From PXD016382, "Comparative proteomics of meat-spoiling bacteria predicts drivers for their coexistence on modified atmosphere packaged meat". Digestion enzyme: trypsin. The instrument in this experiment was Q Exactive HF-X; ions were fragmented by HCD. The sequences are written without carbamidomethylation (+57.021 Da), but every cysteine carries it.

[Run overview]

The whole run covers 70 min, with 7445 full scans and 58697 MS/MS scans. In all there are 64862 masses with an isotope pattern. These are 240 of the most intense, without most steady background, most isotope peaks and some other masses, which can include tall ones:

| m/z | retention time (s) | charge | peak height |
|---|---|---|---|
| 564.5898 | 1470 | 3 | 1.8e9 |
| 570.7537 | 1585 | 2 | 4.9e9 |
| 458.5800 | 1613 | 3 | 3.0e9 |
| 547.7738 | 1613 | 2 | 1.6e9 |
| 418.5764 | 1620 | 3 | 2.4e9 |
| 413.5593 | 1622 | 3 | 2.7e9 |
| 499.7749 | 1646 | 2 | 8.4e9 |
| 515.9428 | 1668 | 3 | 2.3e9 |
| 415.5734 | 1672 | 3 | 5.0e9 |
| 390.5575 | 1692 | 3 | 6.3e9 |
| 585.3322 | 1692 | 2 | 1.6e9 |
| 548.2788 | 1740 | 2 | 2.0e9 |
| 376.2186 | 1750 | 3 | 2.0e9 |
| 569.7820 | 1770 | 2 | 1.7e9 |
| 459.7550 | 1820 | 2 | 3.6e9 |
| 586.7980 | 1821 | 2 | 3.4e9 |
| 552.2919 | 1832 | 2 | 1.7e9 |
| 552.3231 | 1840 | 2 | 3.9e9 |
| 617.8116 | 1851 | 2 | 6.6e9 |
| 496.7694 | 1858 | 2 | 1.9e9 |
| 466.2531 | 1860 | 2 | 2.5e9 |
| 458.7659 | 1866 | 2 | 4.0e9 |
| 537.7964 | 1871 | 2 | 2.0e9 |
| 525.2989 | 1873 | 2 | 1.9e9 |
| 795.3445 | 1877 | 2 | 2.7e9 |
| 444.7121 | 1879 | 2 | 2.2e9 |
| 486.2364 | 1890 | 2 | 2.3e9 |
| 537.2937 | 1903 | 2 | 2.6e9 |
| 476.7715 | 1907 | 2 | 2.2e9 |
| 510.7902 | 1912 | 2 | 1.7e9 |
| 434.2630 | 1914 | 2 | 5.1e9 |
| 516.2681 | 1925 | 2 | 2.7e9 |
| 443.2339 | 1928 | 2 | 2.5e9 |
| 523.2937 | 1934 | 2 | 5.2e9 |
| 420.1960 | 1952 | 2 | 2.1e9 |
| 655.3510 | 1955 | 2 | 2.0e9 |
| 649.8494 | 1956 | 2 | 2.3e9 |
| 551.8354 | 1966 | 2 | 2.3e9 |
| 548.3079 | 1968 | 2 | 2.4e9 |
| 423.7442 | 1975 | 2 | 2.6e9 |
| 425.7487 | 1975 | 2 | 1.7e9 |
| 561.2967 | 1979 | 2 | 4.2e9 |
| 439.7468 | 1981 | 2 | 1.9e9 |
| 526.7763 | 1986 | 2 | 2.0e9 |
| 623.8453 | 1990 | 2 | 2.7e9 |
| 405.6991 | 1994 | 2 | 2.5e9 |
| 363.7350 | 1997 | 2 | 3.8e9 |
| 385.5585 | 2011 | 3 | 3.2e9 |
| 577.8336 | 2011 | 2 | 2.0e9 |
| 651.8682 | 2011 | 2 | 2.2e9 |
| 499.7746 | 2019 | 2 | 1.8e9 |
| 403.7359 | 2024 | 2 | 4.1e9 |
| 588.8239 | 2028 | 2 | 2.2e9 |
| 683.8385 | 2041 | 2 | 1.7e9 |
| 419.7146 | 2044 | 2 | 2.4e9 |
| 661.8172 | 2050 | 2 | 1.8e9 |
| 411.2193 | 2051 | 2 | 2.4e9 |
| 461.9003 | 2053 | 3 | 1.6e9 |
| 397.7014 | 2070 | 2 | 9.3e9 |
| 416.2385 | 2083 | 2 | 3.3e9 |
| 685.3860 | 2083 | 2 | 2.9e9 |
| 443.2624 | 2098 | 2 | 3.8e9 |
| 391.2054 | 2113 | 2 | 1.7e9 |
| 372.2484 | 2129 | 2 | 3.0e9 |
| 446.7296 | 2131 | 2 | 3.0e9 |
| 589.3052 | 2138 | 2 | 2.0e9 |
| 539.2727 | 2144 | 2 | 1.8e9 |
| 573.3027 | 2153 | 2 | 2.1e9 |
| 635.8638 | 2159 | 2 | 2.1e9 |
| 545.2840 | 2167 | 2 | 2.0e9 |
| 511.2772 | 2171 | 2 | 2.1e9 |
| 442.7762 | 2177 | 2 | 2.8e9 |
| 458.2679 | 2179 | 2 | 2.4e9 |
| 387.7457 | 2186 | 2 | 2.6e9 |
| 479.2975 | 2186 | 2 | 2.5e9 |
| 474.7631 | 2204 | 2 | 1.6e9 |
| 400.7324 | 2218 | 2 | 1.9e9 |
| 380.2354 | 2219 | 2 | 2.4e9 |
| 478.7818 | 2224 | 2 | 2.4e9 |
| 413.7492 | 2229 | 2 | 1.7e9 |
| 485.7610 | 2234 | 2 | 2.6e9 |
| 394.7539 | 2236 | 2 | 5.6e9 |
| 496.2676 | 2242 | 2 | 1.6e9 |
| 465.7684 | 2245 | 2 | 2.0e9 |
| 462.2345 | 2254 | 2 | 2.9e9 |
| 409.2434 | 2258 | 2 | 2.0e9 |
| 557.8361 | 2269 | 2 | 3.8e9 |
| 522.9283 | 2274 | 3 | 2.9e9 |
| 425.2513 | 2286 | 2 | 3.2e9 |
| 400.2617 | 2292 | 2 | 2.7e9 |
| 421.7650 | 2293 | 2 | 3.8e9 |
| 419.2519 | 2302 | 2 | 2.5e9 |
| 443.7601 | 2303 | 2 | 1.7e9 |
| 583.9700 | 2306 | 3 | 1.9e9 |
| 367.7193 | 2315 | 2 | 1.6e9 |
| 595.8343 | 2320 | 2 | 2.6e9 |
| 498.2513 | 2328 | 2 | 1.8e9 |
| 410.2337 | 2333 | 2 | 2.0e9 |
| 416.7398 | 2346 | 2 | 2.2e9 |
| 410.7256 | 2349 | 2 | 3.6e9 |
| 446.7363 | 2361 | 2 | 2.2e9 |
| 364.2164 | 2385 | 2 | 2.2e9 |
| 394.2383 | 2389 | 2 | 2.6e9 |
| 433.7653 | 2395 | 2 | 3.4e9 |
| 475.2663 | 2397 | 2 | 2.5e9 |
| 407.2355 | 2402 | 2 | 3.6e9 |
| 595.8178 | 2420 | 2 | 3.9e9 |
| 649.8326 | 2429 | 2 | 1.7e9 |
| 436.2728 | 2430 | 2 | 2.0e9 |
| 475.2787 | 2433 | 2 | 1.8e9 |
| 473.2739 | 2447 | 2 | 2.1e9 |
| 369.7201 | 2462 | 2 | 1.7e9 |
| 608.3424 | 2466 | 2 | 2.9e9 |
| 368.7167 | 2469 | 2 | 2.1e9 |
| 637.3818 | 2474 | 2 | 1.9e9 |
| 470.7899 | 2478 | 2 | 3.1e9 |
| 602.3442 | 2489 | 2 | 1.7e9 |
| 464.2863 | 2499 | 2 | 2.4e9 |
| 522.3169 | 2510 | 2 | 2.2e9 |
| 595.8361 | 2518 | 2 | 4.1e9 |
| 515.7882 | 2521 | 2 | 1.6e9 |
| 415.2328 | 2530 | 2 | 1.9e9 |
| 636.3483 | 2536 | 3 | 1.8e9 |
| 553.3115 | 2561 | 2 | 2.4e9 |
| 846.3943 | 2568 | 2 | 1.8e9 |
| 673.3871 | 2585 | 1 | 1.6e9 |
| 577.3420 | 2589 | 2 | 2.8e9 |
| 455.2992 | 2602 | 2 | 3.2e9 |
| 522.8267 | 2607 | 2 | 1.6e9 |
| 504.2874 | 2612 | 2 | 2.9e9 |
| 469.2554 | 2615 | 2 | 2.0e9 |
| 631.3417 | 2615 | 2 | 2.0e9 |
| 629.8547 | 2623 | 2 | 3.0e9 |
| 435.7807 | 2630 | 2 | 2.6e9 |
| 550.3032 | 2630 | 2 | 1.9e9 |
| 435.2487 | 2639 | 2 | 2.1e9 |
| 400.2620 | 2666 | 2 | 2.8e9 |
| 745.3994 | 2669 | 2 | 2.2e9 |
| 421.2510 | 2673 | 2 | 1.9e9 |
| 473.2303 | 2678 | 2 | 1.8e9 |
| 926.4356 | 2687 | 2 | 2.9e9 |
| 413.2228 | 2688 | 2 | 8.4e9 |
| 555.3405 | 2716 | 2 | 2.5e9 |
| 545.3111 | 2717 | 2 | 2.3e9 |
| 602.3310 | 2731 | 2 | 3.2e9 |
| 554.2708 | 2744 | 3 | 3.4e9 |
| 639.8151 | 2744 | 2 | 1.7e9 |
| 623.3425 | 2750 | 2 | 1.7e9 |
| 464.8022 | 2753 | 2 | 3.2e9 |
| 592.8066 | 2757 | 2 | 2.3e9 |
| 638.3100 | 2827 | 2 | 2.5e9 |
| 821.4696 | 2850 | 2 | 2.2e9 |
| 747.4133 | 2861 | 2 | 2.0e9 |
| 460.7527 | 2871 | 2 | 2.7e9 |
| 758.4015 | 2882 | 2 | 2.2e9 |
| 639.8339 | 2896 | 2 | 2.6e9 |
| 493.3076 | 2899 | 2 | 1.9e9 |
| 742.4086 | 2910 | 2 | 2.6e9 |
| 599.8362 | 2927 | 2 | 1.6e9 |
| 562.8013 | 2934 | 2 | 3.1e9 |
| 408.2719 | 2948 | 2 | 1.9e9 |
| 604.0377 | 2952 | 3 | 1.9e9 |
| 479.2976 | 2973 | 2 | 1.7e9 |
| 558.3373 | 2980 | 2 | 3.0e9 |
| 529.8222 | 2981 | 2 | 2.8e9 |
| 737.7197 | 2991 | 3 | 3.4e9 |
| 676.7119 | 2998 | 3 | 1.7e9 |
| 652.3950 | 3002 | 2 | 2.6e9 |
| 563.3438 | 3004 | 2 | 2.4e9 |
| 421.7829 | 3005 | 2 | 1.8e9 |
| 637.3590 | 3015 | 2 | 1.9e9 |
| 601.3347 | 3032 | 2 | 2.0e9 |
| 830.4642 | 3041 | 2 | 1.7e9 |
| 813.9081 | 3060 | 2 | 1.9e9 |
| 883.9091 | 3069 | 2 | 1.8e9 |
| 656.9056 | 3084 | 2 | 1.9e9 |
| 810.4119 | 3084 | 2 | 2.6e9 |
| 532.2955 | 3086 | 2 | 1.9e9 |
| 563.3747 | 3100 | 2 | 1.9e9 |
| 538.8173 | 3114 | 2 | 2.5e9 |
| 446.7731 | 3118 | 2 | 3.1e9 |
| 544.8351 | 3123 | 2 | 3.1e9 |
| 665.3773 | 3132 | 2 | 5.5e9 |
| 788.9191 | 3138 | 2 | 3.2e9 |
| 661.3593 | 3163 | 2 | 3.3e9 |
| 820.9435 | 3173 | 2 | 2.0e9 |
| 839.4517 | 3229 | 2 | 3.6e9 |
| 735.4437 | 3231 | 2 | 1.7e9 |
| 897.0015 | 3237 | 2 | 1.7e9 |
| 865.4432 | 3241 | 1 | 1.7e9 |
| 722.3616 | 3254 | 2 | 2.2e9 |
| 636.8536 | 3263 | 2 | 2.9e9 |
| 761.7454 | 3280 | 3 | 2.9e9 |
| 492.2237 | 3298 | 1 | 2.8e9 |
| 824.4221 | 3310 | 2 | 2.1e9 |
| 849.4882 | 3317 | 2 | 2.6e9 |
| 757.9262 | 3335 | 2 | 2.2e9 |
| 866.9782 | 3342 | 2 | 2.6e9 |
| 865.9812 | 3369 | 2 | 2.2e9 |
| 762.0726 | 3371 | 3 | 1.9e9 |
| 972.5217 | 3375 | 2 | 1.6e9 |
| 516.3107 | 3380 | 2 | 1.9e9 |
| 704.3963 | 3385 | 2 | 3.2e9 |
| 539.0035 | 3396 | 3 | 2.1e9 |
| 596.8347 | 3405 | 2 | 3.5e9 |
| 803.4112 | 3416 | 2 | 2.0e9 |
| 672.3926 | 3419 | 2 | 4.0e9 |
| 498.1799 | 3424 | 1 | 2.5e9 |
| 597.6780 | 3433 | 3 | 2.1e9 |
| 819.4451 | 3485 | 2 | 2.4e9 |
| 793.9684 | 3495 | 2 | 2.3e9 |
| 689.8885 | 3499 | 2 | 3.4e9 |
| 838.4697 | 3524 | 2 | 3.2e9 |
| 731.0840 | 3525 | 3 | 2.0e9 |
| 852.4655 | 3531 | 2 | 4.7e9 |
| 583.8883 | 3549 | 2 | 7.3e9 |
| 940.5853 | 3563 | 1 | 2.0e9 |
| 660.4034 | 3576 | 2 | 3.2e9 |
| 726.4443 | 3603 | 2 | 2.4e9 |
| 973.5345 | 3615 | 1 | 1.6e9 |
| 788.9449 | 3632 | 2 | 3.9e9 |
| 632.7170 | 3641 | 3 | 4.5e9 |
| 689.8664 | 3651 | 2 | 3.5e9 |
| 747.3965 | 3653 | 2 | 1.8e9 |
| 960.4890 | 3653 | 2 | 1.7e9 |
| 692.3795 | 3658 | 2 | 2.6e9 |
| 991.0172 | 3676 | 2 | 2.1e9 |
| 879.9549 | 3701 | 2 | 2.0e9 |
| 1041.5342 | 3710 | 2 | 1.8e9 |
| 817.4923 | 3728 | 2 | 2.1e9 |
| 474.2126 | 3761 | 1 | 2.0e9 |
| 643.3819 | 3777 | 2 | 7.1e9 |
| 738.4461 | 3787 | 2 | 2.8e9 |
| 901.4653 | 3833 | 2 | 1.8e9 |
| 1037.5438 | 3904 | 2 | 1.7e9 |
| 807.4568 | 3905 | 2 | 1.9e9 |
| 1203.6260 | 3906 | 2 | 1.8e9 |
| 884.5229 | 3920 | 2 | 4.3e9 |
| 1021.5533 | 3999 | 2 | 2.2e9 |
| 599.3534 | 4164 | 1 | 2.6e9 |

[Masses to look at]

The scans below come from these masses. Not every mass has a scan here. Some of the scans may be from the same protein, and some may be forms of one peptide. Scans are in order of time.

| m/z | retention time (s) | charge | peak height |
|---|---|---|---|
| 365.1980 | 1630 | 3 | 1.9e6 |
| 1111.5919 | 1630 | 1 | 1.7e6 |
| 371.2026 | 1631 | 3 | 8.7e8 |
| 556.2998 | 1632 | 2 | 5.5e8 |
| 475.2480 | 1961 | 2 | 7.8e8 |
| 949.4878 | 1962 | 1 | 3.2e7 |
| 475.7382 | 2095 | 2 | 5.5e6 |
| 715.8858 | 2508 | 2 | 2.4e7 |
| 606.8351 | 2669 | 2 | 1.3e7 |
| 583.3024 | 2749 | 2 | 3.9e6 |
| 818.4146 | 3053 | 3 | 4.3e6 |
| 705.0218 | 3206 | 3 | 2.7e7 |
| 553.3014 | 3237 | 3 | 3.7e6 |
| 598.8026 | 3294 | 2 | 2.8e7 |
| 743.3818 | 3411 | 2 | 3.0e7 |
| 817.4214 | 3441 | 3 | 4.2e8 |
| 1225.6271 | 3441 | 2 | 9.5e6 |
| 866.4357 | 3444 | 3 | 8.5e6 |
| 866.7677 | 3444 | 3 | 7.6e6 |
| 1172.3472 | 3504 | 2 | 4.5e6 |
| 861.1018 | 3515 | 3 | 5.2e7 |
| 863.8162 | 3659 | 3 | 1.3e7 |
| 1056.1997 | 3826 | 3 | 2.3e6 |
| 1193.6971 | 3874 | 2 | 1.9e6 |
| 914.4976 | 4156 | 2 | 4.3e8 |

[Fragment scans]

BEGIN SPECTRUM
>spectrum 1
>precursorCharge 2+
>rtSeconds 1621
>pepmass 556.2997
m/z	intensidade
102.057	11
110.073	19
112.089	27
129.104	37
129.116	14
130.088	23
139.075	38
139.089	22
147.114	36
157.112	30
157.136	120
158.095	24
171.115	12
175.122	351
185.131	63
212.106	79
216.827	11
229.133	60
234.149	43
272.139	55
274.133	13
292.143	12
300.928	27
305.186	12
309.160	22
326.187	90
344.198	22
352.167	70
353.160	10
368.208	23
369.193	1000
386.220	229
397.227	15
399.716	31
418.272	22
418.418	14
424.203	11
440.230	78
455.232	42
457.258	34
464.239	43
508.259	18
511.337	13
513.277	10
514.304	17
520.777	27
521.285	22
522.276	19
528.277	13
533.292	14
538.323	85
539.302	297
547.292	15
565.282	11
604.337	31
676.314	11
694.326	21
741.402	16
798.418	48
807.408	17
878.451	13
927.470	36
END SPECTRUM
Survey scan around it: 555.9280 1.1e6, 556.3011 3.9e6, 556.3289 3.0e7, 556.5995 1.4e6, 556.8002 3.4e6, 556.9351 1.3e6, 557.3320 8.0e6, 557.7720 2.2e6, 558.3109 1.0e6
What each peak is: 147.114 is y1 +K, 234.149 is y2 +S, 305.186 is y3 +A, 418.272 is y4 +L, 533.292 is y5 +D, 604.337 is y6 +A, 741.402 is y7 +H, 798.418 is y8 +G, 399.716 is y8++, 927.470 is y9 +E, 464.239 is y9++, 520.777 is y10++ +L, 185.131 is b2 +AL, 508.259 is b5 +EGH, 694.326 is b7 +AD, 807.408 is b8 +L, 878.451 is b9 +A, 129.104 is y1-H2O, 130.088 is y1-NH3, 455.232 is y9-H2O++, 676.314 is b7-H2O, 157.136 is a2, 547.292 is precursor-H2O++, 102.057 is Imm-E, 110.073 is Imm-H
Ranking:
* ALEGHADLASK	confident
From: Superoxide dismutase (CNY62_09125, A0A291KH79)

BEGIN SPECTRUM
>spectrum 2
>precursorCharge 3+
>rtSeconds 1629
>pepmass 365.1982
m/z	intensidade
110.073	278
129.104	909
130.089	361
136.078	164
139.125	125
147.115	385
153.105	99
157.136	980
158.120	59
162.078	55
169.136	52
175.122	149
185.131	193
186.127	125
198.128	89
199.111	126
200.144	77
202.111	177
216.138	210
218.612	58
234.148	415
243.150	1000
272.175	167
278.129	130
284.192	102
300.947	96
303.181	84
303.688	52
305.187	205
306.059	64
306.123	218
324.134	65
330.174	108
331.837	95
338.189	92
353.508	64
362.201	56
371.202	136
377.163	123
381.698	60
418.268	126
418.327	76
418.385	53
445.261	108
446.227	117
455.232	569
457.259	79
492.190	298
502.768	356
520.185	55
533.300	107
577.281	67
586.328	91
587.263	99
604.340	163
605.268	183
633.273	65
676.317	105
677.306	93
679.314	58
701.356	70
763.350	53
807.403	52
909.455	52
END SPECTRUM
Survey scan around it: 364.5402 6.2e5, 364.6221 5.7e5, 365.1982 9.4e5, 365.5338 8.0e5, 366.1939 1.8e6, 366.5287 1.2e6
Relative to scan 1, this peptide measures about 18.01 Da lighter. The peaks in common include that scan's b2, y1, y2, y3, y4, y5 and y6. Moved by the same mass, divided by the ion's charge: that scan's b7 to 676.317, y9 to 909.455, y9++ to 455.232.
What each peak is: 147.115 is y1 +K, 234.148 is y2 +S, 305.187 is y3 +A, 418.268 is y4 +L, 533.300 is y5 +D, 604.340 is y6 +A, 371.202 is y7++ +H, 909.455 is y9 +E[Dehydrated]G, 455.232 is y9++, 185.131 is b2 +AL, 676.317 is b7, 129.104 is y1-H2O, 130.089 is y1-NH3, 216.138 is y2-H2O, 586.328 is y6-H2O, 362.201 is y7-H2O++, 446.227 is y9-H2O++, 502.768 is y10-H2O++, 157.136 is a2, 306.123 is int. E[Dehydrated]GH, 324.134 is int. HAD, 377.163 is int. E[Dehydrated]GHA, 110.073 is Imm-H
Ranking:
* ALE[Dehydrated]GHADLASK	probable
From: Superoxide dismutase (CNY62_09125, A0A291KH79)

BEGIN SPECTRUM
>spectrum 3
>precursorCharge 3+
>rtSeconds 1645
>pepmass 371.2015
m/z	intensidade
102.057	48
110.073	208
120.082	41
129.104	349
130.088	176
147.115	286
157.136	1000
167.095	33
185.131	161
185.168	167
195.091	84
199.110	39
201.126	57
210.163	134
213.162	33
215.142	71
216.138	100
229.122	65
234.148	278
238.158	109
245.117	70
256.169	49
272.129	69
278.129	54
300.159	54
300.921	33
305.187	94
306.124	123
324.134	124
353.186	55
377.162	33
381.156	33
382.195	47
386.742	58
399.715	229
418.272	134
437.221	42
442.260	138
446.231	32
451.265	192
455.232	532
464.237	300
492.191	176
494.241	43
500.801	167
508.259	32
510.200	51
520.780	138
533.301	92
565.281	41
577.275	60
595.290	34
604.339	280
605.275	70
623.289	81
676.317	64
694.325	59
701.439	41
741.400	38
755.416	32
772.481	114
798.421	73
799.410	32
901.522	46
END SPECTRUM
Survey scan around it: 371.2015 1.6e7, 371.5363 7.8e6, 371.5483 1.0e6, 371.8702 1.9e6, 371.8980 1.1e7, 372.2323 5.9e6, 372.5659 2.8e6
The same neutral mass as scan 1, in a different charge state and at about the same time. Shared peaks include that scan's y4, y5, y6, y7, y8, y8++, y9++ and y10++.
What each peak is: 147.115 is y1 +K, 234.148 is y2 +S, 305.187 is y3 +A, 418.272 is y4 +L, 533.301 is y5 +D, 604.339 is y6 +A, 741.400 is y7 +H, 798.421 is y8 +G, 399.715 is y8++, 464.237 is y9++ +E, 520.780 is y10++ +L, 185.131 is b2 +AL, 508.259 is b5 +EGH, 694.325 is b7 +AD, 129.104 is y1-H2O, 130.088 is y1-NH3, 216.138 is y2-H2O, 201.126 is y4-NH3++, 455.232 is y9-H2O++, 353.186 is b4-H2O, 676.317 is b7-H2O, 157.136 is a2, 167.095 is int. GH-CO, 195.091 is int. GH, 229.122 is int. DL, 300.159 is int. LEG, 306.124 is int. EGH-H2O, 324.134 is int. EGH, 381.156 is int. GHAD, 437.221 is int. LEGH, 102.057 is Imm-E, 110.073 is Imm-H
Ranking:
* ALEGHADLASK	confident
From: Superoxide dismutase (CNY62_09125, A0A291KH79)

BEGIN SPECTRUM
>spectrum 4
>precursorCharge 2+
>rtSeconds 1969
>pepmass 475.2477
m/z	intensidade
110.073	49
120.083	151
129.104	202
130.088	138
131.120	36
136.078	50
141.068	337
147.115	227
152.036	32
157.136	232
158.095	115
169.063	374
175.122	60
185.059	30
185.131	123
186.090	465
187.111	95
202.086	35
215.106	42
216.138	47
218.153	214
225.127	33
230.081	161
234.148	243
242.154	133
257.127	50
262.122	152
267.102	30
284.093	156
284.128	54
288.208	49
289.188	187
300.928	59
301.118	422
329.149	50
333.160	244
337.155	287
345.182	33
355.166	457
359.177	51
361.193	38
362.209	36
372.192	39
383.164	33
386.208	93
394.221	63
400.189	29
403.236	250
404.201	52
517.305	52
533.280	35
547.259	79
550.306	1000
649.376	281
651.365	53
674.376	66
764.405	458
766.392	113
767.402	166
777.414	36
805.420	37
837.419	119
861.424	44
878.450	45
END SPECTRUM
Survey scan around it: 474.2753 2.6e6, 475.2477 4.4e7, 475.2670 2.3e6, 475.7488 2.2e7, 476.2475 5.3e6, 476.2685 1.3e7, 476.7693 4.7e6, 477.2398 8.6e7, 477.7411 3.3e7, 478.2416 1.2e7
What each peak is: 147.115 is y1 +K, 218.153 is y2 +A, 289.188 is y3 +A, 403.236 is y4 +N, 550.306 is y5 +F, 649.376 is y6 +V, 764.405 is y7 +D, 878.450 is y8 +N, 186.090 is b2 +AN, 301.118 is b3 +D, 400.189 is b4 +V, 547.259 is b5 +F, 129.104 is y1-H2O, 130.088 is y1-NH3, 386.208 is y4-NH3, 533.280 is y5-NH3, 861.424 is y8-NH3, 169.063 is b2-NH3, 284.093 is b3-NH3, 383.164 is b4-NH3, 158.095 is a2, 372.192 is a4, 187.111 is int. DV-CO, 202.086 is int. ND-CO, 215.106 is int. DV, 230.081 is int. ND, 257.127 is int. NAA, 262.122 is int. FN, 329.149 is int. NDV, 333.160 is int. FNA, 361.193 is int. VFN, 404.201 is int. FNAA, 120.083 is Imm-F
Ranking:
* ANDVFNAAK	confident
From: Superoxide dismutase (CNY62_09125, A0A291KH79)

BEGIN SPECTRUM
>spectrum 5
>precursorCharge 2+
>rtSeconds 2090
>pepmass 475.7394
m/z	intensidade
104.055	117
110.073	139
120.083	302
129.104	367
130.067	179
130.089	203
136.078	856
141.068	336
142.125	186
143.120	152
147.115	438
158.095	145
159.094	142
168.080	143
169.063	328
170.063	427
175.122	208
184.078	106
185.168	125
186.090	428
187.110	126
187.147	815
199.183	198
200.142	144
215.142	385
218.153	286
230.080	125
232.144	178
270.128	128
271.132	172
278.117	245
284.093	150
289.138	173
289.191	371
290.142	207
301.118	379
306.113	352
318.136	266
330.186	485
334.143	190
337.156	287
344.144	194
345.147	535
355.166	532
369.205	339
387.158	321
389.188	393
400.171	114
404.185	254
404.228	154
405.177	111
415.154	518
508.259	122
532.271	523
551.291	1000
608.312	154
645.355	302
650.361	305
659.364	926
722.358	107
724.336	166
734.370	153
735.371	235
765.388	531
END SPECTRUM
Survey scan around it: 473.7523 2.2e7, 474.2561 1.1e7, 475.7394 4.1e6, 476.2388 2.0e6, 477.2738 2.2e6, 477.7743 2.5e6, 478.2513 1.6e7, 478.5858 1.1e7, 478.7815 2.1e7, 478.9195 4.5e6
Against scan 4, the neutral mass is about 0.98 Da heavier. The peaks in common include that scan's b2, b3, y1, y2 and y3. Moved by the same mass: that scan's y5 to 551.291, y6 to 650.361, y7 to 765.388.
What each peak is: 147.115 is y1 +K, 218.153 is y2 +A, 289.191 is y3 +A, 551.291 is y5 +FN[Deamidated], 650.361 is y6 +V, 765.388 is y7 +D, 186.090 is b2 +AN, 301.118 is b3 +D, 129.104 is y1-H2O, 130.089 is y1-NH3, 200.142 is y2-H2O, 168.080 is b2-H2O, 169.063 is b2-NH3, 284.093 is b3-NH3, 158.095 is a2, 334.143 is int. FN[Deamidated]A, 120.083 is Imm-F
Ranking:
* ANDVFN[Deamidated]AAK	confident
From: Superoxide dismutase (CNY62_09125, A0A291KH79)

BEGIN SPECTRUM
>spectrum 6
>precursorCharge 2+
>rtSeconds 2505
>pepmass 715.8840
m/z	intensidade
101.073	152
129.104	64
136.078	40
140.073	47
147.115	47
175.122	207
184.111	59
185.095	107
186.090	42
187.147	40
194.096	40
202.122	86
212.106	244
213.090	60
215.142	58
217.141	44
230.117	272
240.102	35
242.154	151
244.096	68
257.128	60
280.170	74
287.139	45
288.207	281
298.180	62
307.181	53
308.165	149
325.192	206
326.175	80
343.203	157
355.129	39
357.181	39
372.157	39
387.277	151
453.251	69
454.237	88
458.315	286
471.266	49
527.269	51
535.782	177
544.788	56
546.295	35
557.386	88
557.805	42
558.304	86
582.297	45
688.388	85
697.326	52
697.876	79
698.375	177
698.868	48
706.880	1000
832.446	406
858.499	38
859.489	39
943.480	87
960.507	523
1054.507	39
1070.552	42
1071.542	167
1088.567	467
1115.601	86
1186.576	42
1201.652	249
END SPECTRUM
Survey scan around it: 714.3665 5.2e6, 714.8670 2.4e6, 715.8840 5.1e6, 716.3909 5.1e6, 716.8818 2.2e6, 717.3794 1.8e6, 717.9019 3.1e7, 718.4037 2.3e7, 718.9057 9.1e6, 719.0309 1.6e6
What each peak is: 175.122 is y1 +R, 288.207 is y2 +L, 387.277 is y3 +V, 458.315 is y4 +A, 557.386 is y5 +V, 832.446 is y7 +DC, 960.507 is y8 +Q, 1088.567 is y9 +Q, 544.788 is y9++, 1201.652 is y10 +I, 230.117 is b2 +QT, 343.203 is b3 +I, 471.266 is b4 +Q, 943.480 is y8-NH3, 1070.552 is y9-H2O, 1071.542 is y9-NH3, 535.782 is y9-H2O++, 212.106 is b2-H2O, 213.090 is b2-NH3, 325.192 is b3-H2O, 326.175 is b3-NH3, 453.251 is b4-H2O, 454.237 is b4-NH3, 582.297 is b5-NH3, 697.326 is b6-NH3, 101.073 is a1, 202.122 is a2, 706.880 is precursor-H2O++, 187.147 is int. TI-CO, 215.142 is int. TI, 242.154 is int. IQ, 244.096 is int. QD, 257.128 is int. QQ, 372.157 is int. QQD
Ranking:
* QTIQQDCVAVLR	confident
From: Sugar phosphate isomerase/epimerase (CNY62_11325, A0A1D2LHV8)

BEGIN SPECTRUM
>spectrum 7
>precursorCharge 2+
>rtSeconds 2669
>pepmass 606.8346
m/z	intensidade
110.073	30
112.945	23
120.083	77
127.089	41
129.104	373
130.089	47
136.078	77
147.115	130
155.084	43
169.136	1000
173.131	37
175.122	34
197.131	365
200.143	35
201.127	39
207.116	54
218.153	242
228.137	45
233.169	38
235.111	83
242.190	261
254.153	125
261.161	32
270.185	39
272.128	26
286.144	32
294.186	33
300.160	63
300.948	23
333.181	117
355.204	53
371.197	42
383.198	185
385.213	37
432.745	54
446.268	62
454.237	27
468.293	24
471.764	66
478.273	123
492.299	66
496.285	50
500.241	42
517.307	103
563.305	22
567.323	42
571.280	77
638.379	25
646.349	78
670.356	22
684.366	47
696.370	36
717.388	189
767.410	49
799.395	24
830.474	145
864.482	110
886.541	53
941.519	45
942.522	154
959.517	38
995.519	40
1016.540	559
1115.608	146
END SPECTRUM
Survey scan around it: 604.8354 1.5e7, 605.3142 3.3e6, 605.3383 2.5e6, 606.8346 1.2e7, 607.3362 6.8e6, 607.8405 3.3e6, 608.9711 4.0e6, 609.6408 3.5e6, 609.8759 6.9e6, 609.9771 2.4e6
What each peak is: 147.115 is y1 +K, 218.153 is y2 +A, 333.181 is y3 +D, 446.268 is y4 +I, 517.307 is y5 +A, 646.349 is y6 +E, 717.388 is y7 +A, 830.474 is y8 +L, 959.517 is y9 +E, 1016.540 is y10 +G, 1115.608 is y11 +V, 197.131 is b2 +PV, 254.153 is b3 +G, 383.198 is b4 +E, 496.285 is b5 +L, 567.323 is b6 +A, 696.370 is b7 +E, 767.410 is b8 +A, 995.519 is b10 +ID, 129.104 is y1-H2O, 130.089 is y1-NH3, 200.143 is y2-H2O, 201.127 is y2-NH3, 478.273 is b5-H2O, 169.136 is a2, 355.204 is a4, 272.128 is int. AEA, 286.144 is int. VGE, 300.160 is int. GEL, 371.197 is int. GELA, 385.213 is int. LAEA
Ranking:
* PVGELAEAIDAK	confident
From: Superoxide dismutase (CNY62_09125, A0A291KH79)

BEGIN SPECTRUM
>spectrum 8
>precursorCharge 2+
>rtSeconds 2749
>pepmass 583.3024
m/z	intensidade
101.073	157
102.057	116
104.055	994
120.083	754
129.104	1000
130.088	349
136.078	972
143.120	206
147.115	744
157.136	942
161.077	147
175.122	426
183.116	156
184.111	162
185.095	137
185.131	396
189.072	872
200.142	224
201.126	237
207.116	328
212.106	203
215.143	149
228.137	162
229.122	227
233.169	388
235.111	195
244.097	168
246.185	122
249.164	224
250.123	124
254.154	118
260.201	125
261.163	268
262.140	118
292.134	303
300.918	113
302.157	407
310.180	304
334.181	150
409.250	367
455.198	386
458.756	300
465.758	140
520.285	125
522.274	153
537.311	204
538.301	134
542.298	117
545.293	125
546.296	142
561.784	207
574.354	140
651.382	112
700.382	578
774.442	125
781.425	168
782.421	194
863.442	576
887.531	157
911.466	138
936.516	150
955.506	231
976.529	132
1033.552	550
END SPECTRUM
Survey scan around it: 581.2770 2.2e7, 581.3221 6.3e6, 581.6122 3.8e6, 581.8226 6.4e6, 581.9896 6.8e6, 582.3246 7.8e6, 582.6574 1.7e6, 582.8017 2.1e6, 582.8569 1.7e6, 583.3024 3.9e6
What each peak is: 147.115 is y1 +K, 246.185 is y2 +V, 409.250 is y3 +Y, 537.311 is y4 +Q, 700.382 is y5 +Y, 863.442 is y6 +Y, 976.529 is y7 +L, 1033.552 is y8 +G, 189.072 is b2 +MG, 302.157 is b3 +L, 129.104 is y1-H2O, 130.088 is y1-NH3, 520.285 is y4-NH3, 161.077 is a2, 334.181 is int. GLY, 455.198 is int. YYQ, 101.073 is Imm-Q, 104.055 is Imm-M, 136.078 is Imm-Y
Ranking:
* MGLYYQYVK selected as M+1	confident
From: Redox-sensing transcriptional repressor Rex (rex, A0A291BVY3)

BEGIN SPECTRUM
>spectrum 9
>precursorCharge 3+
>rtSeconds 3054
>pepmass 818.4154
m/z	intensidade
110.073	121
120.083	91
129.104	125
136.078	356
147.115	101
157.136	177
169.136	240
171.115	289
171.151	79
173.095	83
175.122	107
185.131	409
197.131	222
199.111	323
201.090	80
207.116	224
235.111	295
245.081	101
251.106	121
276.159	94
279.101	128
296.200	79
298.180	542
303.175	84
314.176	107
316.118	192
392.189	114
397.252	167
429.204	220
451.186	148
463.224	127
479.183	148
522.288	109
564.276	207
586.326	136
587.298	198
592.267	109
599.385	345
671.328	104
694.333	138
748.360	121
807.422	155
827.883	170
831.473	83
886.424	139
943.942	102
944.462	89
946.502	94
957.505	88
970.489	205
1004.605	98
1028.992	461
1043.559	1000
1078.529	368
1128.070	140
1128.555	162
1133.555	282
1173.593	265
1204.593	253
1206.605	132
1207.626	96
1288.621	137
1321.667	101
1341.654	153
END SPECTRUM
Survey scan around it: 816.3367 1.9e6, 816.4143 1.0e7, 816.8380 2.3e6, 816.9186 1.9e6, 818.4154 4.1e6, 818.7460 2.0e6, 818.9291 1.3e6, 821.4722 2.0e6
What each peak is: 175.122 is y1 +R, 694.333 is y5, 807.422 is y6 +L, 970.489 is y7 +Y, 1133.555 is y8 +Y, 1204.593 is y9 +A, 1341.654 is y10 +H, 671.328 is y10++, 886.424 is y13++ +VW[Oxidation]E, 943.942 is y14++ +D, 1028.992 is y16++ +GI, 1078.529 is y17++ +V, 1128.070 is y18++ +V, 199.111 is b2 +TP, 298.180 is b3 +V, 397.252 is b4 +V, 827.883 is y12-H2O++, 171.115 is a2, 296.200 is int. PVV, 110.073 is Imm-H, 136.078 is Imm-Y
Ranking:
* TPVVGIDVW[Oxidation]EHAYYLNYQNR	likely
From: Superoxide dismutase (CNY62_09125, A0A291KH79), if the peptide is right

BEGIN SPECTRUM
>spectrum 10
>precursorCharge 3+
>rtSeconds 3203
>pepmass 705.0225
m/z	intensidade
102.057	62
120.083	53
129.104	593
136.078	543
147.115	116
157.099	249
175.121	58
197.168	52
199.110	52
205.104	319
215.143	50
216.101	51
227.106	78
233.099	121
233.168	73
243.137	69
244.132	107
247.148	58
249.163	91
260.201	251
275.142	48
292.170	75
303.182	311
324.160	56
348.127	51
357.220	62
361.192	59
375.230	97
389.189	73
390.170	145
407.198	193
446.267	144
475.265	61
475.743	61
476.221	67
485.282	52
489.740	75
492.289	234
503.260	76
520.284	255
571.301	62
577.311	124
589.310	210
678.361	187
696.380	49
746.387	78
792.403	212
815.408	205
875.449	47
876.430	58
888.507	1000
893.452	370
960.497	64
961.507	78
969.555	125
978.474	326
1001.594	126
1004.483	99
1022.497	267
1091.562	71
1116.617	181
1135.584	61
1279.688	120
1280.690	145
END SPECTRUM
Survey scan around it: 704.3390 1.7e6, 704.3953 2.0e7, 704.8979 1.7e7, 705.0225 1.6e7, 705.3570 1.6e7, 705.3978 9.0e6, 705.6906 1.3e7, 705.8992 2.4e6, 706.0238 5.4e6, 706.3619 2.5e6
What each peak is: 147.115 is y1 +K, 260.201 is y2 +L, 375.230 is y3 +D, 446.267 is y4 +A, 577.311 is y5 +M, 678.361 is y6 +T, 792.403 is y7 +N, 893.452 is y8 +T, 1022.497 is y9 +E, 1135.584 is y10 +L, 233.099 is b2 +TM, 348.127 is b3 +D, 476.221 is b4 +K, 589.310 is b5 +L, 815.408 is b7 +PE, 978.474 is b8 +Y, 489.740 is b8++, 1091.562 is b9 +L, 129.104 is y1-H2O, 357.220 is y3-H2O, 875.449 is y8-H2O, 876.430 is y8-NH3, 1004.483 is y9-H2O, 571.301 is b5-H2O, 205.104 is a2, 199.110 is int. PE-CO, 215.143 is int. LE-CO, 216.101 is int. TN, 227.106 is int. PE, 243.137 is int. LE, 244.132 is int. DK, 390.170 is int. PEY, 503.260 is int. LPEY, 102.057 is Imm-E, 136.078 is Imm-Y
Ranking:
* TMDKLPEYLETNTMADLK	confident
From: Sugar phosphate isomerase/epimerase (CNY62_11325, A0A1D2LHV8)

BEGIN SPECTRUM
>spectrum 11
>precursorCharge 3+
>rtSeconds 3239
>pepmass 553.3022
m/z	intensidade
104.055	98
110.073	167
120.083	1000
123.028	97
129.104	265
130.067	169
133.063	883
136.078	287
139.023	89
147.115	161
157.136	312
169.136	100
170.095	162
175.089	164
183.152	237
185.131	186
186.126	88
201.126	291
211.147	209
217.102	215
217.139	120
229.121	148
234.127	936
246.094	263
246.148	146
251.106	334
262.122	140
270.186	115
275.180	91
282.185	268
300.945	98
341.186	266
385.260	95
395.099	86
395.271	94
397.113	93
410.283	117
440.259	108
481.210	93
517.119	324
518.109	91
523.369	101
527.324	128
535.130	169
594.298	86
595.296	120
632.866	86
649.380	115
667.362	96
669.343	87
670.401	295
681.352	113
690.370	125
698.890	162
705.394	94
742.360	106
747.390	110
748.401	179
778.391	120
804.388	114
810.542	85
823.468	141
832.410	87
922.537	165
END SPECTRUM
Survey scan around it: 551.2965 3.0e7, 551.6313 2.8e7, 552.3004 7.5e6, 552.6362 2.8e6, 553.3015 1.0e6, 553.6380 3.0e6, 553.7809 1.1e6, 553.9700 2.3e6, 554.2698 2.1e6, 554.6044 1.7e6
What each peak is: 133.063 is y1 +N, 246.148 is y2 +L, 527.324 is y5 +PLA, 698.890 is y12++, 262.122 is b2 +NF, 229.121 is y2-NH3, 690.370 is y12-NH3++, 234.127 is a2, 282.185 is int. PLA, 395.271 is int. PLAL, 410.283 is int. KPLA, 110.073 is Imm-H, 120.083 is Imm-F
Ranking:
* NFFDTHQLKPLALN	possible
From: Sugar phosphate isomerase/epimerase (CNY62_11325, A0A1D2LHV8), if the peptide is right

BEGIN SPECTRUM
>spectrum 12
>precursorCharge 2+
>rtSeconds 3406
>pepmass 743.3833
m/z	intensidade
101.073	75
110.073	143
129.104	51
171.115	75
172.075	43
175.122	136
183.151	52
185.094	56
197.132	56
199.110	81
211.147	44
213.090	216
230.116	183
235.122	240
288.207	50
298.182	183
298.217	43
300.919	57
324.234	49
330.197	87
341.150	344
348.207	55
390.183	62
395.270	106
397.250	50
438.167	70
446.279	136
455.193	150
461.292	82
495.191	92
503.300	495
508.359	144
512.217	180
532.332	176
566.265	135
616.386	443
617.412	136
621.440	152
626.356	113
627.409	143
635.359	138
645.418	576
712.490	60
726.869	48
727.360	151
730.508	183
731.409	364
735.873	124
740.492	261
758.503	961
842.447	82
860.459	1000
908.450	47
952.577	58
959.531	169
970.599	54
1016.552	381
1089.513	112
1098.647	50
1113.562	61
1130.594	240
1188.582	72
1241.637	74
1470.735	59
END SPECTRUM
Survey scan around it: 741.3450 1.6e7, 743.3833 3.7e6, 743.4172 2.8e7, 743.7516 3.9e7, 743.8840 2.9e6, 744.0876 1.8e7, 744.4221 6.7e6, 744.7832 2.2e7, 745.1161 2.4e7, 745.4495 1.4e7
What each peak is: 390.183 is y3 +HAY, 1089.513 is y9, 1188.582 is y10 +V, 199.110 is b2 +TP, 298.182 is b3 +V, 397.250 is b4 +V, 171.115 is a2, 110.073 is Imm-H
Ranking:
* TPVVGIDVWEHAY	possible
From: Superoxide dismutase (CNY62_09125, A0A291KH79), if the peptide is right

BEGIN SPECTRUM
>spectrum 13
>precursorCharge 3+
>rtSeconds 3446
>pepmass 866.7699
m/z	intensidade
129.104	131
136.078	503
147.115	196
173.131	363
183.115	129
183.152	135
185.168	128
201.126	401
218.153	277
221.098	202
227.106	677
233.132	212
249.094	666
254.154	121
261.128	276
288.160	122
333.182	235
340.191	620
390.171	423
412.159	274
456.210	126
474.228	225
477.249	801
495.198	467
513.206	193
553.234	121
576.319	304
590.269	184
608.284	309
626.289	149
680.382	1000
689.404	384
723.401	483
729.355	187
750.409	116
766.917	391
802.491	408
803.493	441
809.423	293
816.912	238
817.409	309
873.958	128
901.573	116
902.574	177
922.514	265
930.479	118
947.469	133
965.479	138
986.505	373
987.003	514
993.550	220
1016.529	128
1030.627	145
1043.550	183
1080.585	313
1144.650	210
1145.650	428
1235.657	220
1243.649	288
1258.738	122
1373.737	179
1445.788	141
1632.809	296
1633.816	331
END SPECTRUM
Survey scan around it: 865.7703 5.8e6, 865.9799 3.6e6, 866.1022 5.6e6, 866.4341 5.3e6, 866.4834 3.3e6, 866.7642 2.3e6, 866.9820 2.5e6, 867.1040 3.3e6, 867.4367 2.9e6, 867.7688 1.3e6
What each peak is: 147.115 is y1 +K, 218.153 is y2 +A, 333.182 is y3 +D, 680.382 is y6 +PHI, 809.423 is y7 +E, 922.514 is y8 +L, 993.550 is y9 +A, 1080.585 is y10 +S, 1243.649 is y11 +Y, 1632.809 is y14 +PYE, 816.912 is y14++, 986.505 is y17++ +PEL, 249.094 is b2 +M[Oxidation]T, 412.159 is b3 +Y, 513.206 is b4 +T, 626.289 is b5 +L, 965.479 is b8 +PEL, 129.104 is y1-H2O, 201.126 is y2-NH3, 495.198 is b4-H2O, 608.284 is b5-H2O, 947.469 is b8-H2O, 221.098 is a2, 227.106 is int. PE, 233.132 is int. PY-CO, 261.128 is int. PY, 340.191 is int. LPE, 390.171 is int. PYE, 477.249 is int. LEPH, 553.234 is int. PYEY, 729.355 is int. PELPYE, 136.078 is Imm-Y, 817.409 is y14++ isotope, 987.003 is y17++ isotope, 1633.816 is y14 isotope
Ranking:
* M[Oxidation]TYTLPELPYEYSALEPHIDAK selected as M+1	confident
From: Superoxide dismutase (CNY62_09125, A0A291KH79)

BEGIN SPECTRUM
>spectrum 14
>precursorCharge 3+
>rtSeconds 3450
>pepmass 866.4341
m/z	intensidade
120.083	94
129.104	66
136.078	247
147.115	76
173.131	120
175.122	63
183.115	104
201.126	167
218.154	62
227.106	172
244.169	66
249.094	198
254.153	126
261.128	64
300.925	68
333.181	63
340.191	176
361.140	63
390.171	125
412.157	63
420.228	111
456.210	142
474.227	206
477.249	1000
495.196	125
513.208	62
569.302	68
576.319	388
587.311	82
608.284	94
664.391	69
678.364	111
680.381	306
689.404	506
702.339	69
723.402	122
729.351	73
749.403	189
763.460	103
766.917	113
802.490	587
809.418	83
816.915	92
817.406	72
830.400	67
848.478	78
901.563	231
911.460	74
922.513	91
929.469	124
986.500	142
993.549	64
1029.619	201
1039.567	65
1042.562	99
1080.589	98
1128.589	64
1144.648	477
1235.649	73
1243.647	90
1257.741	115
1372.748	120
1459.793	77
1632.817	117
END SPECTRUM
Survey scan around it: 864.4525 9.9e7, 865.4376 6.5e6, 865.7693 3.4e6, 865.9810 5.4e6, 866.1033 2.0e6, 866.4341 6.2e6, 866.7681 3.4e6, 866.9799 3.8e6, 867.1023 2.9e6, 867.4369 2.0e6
What each peak is: 147.115 is y1 +K, 218.154 is y2 +A, 333.181 is y3 +D, 680.381 is y6 +PHI, 809.418 is y7 +E, 922.513 is y8 +L, 993.549 is y9 +A, 1080.589 is y10 +S, 1243.647 is y11 +Y, 1632.817 is y14 +PYE, 816.915 is y14++, 986.500 is y17++ +PEL, 249.094 is b2 +M[Oxidation]T, 412.157 is b3 +Y, 513.208 is b4 +T, 129.104 is y1-H2O, 201.126 is y2-NH3, 929.469 is y16-NH3++, 495.196 is b4-H2O, 608.284 is b5-H2O, 340.191 is int. LPE, 390.171 is int. PYE, 729.351 is int. PELPYE, 136.078 is Imm-Y
Ranking:
* M[Oxidation]TYTLPELPYEYSALEPHIDAK	confident
From: Superoxide dismutase (CNY62_09125, A0A291KH79)
Probable co-eluting peptide: LSASDIDQVILVGGSTR/2 at m/z 865.98, with 175.122 is y1, 420.228 is y4, 474.227 is b5, 477.249 is y5, 576.319 is y6, 587.311 is b6, 689.404 is y7, 702.339 is b7, 802.490 is y8, 830.400 is b8, 901.563 is y9, 1029.619 is y10, 1042.562 is b10, 1144.648 is y11, 1459.793 is y14

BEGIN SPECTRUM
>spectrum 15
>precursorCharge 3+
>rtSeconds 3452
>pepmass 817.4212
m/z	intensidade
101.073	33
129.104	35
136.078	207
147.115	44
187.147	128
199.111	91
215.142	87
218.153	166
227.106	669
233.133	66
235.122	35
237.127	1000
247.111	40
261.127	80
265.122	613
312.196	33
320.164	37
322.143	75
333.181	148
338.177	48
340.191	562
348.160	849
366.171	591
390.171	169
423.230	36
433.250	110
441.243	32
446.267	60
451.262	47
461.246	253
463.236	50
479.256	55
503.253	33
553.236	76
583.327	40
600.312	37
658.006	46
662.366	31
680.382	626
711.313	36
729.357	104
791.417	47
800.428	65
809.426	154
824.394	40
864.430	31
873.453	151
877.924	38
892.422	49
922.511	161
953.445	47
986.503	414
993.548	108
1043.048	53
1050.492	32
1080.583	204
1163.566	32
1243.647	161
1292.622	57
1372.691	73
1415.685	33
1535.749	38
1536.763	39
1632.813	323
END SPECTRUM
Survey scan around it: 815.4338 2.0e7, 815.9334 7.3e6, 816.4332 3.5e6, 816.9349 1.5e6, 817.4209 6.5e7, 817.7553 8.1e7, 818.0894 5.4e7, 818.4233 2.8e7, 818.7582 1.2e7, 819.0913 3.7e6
Against scan 14, the neutral mass is about 147.04 Da lighter. Shared peaks include scan 14's y6, y7, y8, y9, y10, y11, y14 and y17++. Moved by the same mass: that scan's b3 to 265.122 (b2 here), b4 to 366.171 (b3 here).
What each peak is: 147.115 is y1 +K, 218.153 is y2 +A, 333.181 is y3 +D, 446.267 is y4 +I, 583.327 is y5 +H, 680.382 is y6 +P, 809.426 is y7 +E, 922.511 is y8 +L, 993.548 is y9 +A, 1080.583 is y10 +S, 1243.647 is y11 +Y, 1372.691 is y12 +E, 1535.749 is y13 +Y, 1632.813 is y14 +P, 873.453 is y15++ +L, 986.503 is y17++ +PE, 1043.048 is y18++ +L, 265.122 is b2 +TY, 366.171 is b3 +T, 479.256 is b4 +L, 129.104 is y1-H2O, 662.366 is y6-H2O, 791.417 is y7-H2O, 247.111 is b2-H2O, 348.160 is b3-H2O, 461.246 is b4-H2O, 800.428 is b7-H2O, 237.127 is a2, 338.177 is a3, 451.262 is a4, 187.147 is int. TL-CO, 199.111 is int. PE-CO, 215.142 is int. TL, 227.106 is int. PE, 233.133 is int. PY-CO, 235.122 is int. PH, 261.127 is int. PY, 312.196 is int. TLP, 322.143 is int. YSA, 340.191 is int. LPE, 390.171 is int. PYE, 441.243 is int. TLPE, 463.236 is int. PHID, 503.253 is int. ELPY, 553.236 is int. PYEY, 600.312 is int. PELPY, 711.313 is int. PYEYSA, 729.357 is int. PELPYE, 136.078 is Imm-Y, 1536.763 is y13 isotope
Ranking:
* TYTLPELPYEYSALEPHIDAK	confident
From: Superoxide dismutase (CNY62_09125, A0A291KH79)

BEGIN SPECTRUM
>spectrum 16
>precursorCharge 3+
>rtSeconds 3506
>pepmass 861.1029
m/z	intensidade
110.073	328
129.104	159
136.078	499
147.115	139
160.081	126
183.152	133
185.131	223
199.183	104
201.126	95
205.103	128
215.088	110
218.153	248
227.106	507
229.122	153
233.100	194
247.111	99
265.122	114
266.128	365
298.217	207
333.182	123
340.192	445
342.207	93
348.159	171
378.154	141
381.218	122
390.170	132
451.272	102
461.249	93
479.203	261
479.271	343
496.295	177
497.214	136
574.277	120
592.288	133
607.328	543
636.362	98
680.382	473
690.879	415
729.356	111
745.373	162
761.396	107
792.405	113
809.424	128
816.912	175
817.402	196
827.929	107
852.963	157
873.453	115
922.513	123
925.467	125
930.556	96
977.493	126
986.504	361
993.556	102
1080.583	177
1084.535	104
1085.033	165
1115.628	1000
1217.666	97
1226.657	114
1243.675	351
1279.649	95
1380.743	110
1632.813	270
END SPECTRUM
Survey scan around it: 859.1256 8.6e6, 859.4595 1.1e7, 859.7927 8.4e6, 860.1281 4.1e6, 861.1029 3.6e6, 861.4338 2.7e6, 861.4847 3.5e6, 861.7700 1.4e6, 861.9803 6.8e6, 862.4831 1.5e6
Compared with scan 14, the neutral mass is about 15.99 Da lighter. Recurring here: scan 14's y6, y7, y8, y9, y10, y14, y14++ and y17++. Shifted by that mass: that scan's b2 to 233.100, b4 to 497.214.
What each peak is: 147.115 is y1 +K, 218.153 is y2 +A, 333.182 is y3 +D, 680.382 is y6 +PHI, 809.424 is y7 +E, 922.513 is y8 +L, 993.556 is y9 +A, 1080.583 is y10 +S, 1632.813 is y14, 816.912 is y14++, 873.453 is y15++ +L, 986.504 is y17++ +PE, 233.100 is b2 +MT, 497.214 is b4 +YT, 129.104 is y1-H2O, 201.126 is y2-NH3, 792.405 is y7-NH3, 977.493 is y17-H2O++, 215.088 is b2-H2O, 378.154 is b3-H2O, 479.203 is b4-H2O, 592.288 is b5-H2O, 205.103 is a2, 340.192 is int. LPE, 390.170 is int. PYE, 729.356 is int. PELPYE, 110.073 is Imm-H, 136.078 is Imm-Y
Ranking:
* MTYTLPELPYEYSALEPHIDAK	confident
From: Superoxide dismutase (CNY62_09125, A0A291KH79)
Probable co-eluting peptide: DLIHQPLIFTYYAK/2 at m/z 861.48, with 229.122 is b2, 342.207 is b3, 381.218 is y3, 479.271 is b4, 607.328 is b5, 930.556 is b8, 1115.628 is y9, 1380.743 is y11

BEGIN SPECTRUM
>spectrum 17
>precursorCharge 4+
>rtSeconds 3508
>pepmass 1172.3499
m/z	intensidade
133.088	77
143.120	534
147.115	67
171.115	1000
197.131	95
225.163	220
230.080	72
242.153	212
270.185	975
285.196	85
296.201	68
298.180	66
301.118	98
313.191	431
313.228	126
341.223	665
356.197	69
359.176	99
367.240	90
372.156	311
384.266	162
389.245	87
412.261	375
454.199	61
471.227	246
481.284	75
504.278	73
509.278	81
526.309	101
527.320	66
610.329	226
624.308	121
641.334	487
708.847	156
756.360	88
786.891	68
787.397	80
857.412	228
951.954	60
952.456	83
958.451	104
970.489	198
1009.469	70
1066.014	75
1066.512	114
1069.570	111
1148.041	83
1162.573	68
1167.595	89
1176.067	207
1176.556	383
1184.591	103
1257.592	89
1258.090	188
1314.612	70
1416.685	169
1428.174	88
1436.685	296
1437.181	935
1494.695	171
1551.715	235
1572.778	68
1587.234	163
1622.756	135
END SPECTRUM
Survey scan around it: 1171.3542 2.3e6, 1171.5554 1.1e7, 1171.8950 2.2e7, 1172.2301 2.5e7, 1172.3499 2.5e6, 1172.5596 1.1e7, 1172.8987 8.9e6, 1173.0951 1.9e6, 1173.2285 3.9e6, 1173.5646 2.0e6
What each peak is: none made
Ranking: not identified

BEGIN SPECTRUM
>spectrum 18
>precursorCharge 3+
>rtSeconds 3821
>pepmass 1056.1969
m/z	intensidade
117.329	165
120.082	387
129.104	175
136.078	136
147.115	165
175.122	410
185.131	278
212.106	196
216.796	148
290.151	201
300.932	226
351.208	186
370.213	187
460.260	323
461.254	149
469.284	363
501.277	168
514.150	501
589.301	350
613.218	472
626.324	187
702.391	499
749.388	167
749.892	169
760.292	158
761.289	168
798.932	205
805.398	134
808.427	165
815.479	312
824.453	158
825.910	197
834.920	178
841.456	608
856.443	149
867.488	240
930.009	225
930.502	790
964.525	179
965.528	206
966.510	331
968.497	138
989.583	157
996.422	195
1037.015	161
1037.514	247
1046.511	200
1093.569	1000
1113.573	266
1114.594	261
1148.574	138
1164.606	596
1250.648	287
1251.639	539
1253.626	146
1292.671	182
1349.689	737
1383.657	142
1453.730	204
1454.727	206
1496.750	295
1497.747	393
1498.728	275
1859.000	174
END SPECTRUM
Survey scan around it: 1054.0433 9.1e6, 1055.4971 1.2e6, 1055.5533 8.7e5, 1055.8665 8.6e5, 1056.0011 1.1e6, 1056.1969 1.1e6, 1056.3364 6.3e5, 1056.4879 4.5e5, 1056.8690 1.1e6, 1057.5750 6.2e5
What each peak is: 175.122 is y1 +R, 290.151 is y2 +D, 460.260 is y4 +AV, 589.301 is y5 +E, 702.391 is y6 +I, 815.479 is y7 +I, 930.502 is y8 +D, 1164.606 is y10 +AY, 1292.671 is y11 +Q, 1349.689 is y12 +G, 1496.750 is y13 +F, 856.443 is y15++ +NT, 185.131 is b2 +IA, 867.488 is b8, 964.525 is b9 +P, 1093.569 is b10 +E, 1253.626 is b11 +C, 1453.730 is b13 +TV, 834.920 is b15++ +NT, 825.910 is b15-H2O++, 120.082 is Imm-F, 136.078 is Imm-Y, 965.528 is b9 isotope, 1454.727 is b13 isotope, 1497.747 is y13 isotope
Ranking:
* IALEFVGHPECTVNTFGQAYDIIEAVDR selected as M+2	probable
* IALEFVGHPECTVN[Deamidated]TFGQAYDIIEAVDR selected as M+1	unlikely
From: Sugar phosphate isomerase/epimerase (CNY62_11325, A0A1D2LHV8)

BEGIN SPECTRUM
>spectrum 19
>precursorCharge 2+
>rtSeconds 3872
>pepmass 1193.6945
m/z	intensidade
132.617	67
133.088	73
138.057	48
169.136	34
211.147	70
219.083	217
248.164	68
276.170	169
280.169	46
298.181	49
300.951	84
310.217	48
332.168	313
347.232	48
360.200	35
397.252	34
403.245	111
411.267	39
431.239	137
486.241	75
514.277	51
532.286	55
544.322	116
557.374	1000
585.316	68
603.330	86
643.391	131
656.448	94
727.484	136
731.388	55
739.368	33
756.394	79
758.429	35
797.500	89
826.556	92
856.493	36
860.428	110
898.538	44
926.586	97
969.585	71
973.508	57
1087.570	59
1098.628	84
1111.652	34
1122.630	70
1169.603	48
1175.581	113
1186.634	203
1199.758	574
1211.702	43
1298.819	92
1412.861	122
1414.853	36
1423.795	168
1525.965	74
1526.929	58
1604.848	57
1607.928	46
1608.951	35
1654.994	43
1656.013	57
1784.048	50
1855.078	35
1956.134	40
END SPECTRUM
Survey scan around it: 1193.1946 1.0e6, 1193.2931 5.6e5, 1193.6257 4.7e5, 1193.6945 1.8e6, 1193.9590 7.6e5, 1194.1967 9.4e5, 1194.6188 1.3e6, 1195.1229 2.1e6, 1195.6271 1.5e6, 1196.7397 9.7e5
What each peak is: 248.164 is y2 +TK, 347.232 is y3 +V, 557.374 is y5 +PL, 656.448 is y6 +V, 727.484 is y7 +A, 826.556 is y8 +V, 1199.758 is y11 +PYI, 1298.819 is y12 +V, 1412.861 is y13 +N, 1525.965 is y14 +L, 1654.994 is y15 +E, 219.083 is b2 +AM[Oxidation], 332.168 is b3 +L, 431.239 is b4 +V, 532.286 is b5 +T, 603.330 is b6 +A, 731.388 is b7 +Q, 860.428 is b8 +E, 973.508 is b9 +L, 1087.570 is b10 +N, 1186.634 is b11 +V, 514.277 is b5-H2O, 585.316 is b6-H2O, 1122.630 is b11-CH4SO, 1169.603 is b11-NH3, 403.245 is a4, 211.147 is int. PL, 310.217 is int. VPL, 360.200 is int. M[Oxidation]LV, 411.267 is int. PLVT, 544.322 is int. PYIVA, 643.391 is int. PYIVAV
Ranking:
* AM[Oxidation]LVTAQELNVPYIVAVPLVTK selected as M+1	confident
From: Sugar phosphate isomerase/epimerase (CNY62_11325, A0A1D2LHV8)

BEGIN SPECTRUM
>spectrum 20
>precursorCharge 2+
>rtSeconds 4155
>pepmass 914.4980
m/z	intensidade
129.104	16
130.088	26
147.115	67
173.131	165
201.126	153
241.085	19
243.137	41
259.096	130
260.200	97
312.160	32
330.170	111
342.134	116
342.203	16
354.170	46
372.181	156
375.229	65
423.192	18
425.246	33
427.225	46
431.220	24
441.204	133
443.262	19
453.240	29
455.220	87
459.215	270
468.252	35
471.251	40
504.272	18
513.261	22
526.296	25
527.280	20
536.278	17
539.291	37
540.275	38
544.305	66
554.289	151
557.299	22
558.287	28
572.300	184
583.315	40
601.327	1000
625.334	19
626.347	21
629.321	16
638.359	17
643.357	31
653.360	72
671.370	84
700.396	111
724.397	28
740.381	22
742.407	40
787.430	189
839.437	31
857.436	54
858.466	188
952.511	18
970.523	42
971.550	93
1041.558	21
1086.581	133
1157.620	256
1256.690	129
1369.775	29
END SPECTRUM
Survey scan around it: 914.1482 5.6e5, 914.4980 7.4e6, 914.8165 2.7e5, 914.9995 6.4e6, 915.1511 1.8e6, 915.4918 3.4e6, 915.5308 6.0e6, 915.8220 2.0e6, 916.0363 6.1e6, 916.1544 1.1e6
What each peak is: 147.115 is y1 +K, 260.200 is y2 +I, 375.229 is y3 +D, 504.272 is y4 +E, 601.327 is y5 +P, 700.396 is y6 +V, 787.430 is y7 +S, 858.466 is y8 +A, 971.550 is y9 +L, 1086.581 is y10 +D, 1157.620 is y11 +A, 1256.690 is y12 +V, 1369.775 is y13 +L, 201.126 is b2 +SI, 330.170 is b3 +E, 459.215 is b4 +E, 572.300 is b5 +L, 671.370 is b6 +V, 742.407 is b7 +A, 857.436 is b8 +D, 970.523 is b9 +L, 1041.558 is b10 +A, 129.104 is y1-H2O, 130.088 is y1-NH3, 583.315 is y5-H2O, 312.160 is b3-H2O, 441.204 is b4-H2O, 554.289 is b5-H2O, 653.360 is b6-H2O, 724.397 is b7-H2O, 952.511 is b9-H2O, 173.131 is a2, 431.220 is a4, 544.305 is a5, 241.085 is int. EE-H2O, 243.137 is int. IE, 259.096 is int. EE, 342.134 is int. PED, 354.170 is int. IEE-H2O, 372.181 is int. IEE, 455.220 is int. PEDI, 471.251 is int. EELV
Ranking:
* SIEELVADLASVPEDIK	confident
From: Superoxide dismutase (CNY62_09125, A0A291KH79)

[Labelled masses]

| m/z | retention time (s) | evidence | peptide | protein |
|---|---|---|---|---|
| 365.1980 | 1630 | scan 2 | ALE[Dehydrated]GHADLASK | Superoxide dismutase (A0A291KH79) |
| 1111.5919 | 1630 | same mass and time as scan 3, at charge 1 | ALEGHADLASK | Superoxide dismutase (A0A291KH79) |
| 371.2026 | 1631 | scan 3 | ALEGHADLASK | Superoxide dismutase (A0A291KH79) |
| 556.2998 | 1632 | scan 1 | ALEGHADLASK | Superoxide dismutase (A0A291KH79) |
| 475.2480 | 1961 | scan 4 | ANDVFNAAK | Superoxide dismutase (A0A291KH79) |
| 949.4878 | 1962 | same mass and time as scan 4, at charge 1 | ANDVFNAAK | Superoxide dismutase (A0A291KH79) |
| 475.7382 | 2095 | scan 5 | ANDVFN[Deamidated]AAK | Superoxide dismutase (A0A291KH79) |
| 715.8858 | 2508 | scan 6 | QTIQQDCVAVLR | Sugar phosphate isomerase/epimerase (A0A1D2LHV8) |
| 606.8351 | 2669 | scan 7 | PVGELAEAIDAK | Superoxide dismutase (A0A291KH79) |
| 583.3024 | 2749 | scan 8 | MGLYYQYVK selected as M+1 | rex |
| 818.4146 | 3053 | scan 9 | TPVVGIDVW[Oxidation]EHAYYLNYQNR (uncertain) | Superoxide dismutase (A0A291KH79), if the peptide is right |
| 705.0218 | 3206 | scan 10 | TMDKLPEYLETNTMADLK | Sugar phosphate isomerase/epimerase (A0A1D2LHV8) |
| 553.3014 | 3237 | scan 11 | NFFDTHQLKPLALN (uncertain) | Sugar phosphate isomerase/epimerase (A0A1D2LHV8), if the peptide is right |
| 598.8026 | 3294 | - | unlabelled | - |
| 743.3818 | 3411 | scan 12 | TPVVGIDVWEHAY (only a guess) | Superoxide dismutase (A0A291KH79), if the peptide is right |
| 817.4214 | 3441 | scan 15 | TYTLPELPYEYSALEPHIDAK | Superoxide dismutase (A0A291KH79) |
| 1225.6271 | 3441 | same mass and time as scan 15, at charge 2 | TYTLPELPYEYSALEPHIDAK | Superoxide dismutase (A0A291KH79) |
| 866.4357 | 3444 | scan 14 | M[Oxidation]TYTLPELPYEYSALEPHIDAK | Superoxide dismutase (A0A291KH79) |
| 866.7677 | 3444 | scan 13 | M[Oxidation]TYTLPELPYEYSALEPHIDAK selected as M+1 | Superoxide dismutase (A0A291KH79) |
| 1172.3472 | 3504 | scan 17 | unlabelled | - |
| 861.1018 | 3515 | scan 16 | MTYTLPELPYEYSALEPHIDAK | Superoxide dismutase (A0A291KH79) |
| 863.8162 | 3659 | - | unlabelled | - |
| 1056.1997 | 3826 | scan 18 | IALEFVGHPECTVNTFGQAYDIIEAVDR selected as M+2 | Sugar phosphate isomerase/epimerase (A0A1D2LHV8) |
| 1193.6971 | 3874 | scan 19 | AM[Oxidation]LVTAQELNVPYIVAVPLVTK selected as M+1 | Sugar phosphate isomerase/epimerase (A0A1D2LHV8) |
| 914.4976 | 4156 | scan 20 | SIEELVADLASVPEDIK | Superoxide dismutase (A0A291KH79) |

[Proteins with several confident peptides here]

- Scans 1, 2, 3, 4, 5, 7, 13, 14, 15, 16 and 20: 6 peptides of Superoxide dismutase (CNY62_09125, A0A291KH79). These scans cover residues 2-23, 43-70, 98-109 and 195-203 of its 203 residues. Scans 9 and 12 may belong here too.
- Scans 6, 10, 18 and 19: 4 peptides of Sugar phosphate isomerase/epimerase (CNY62_11325, A0A1D2LHV8). These scans cover residues 35-52, 88-109, 115-126 and 139-166 of its 276 residues. Scan 11 may belong here too.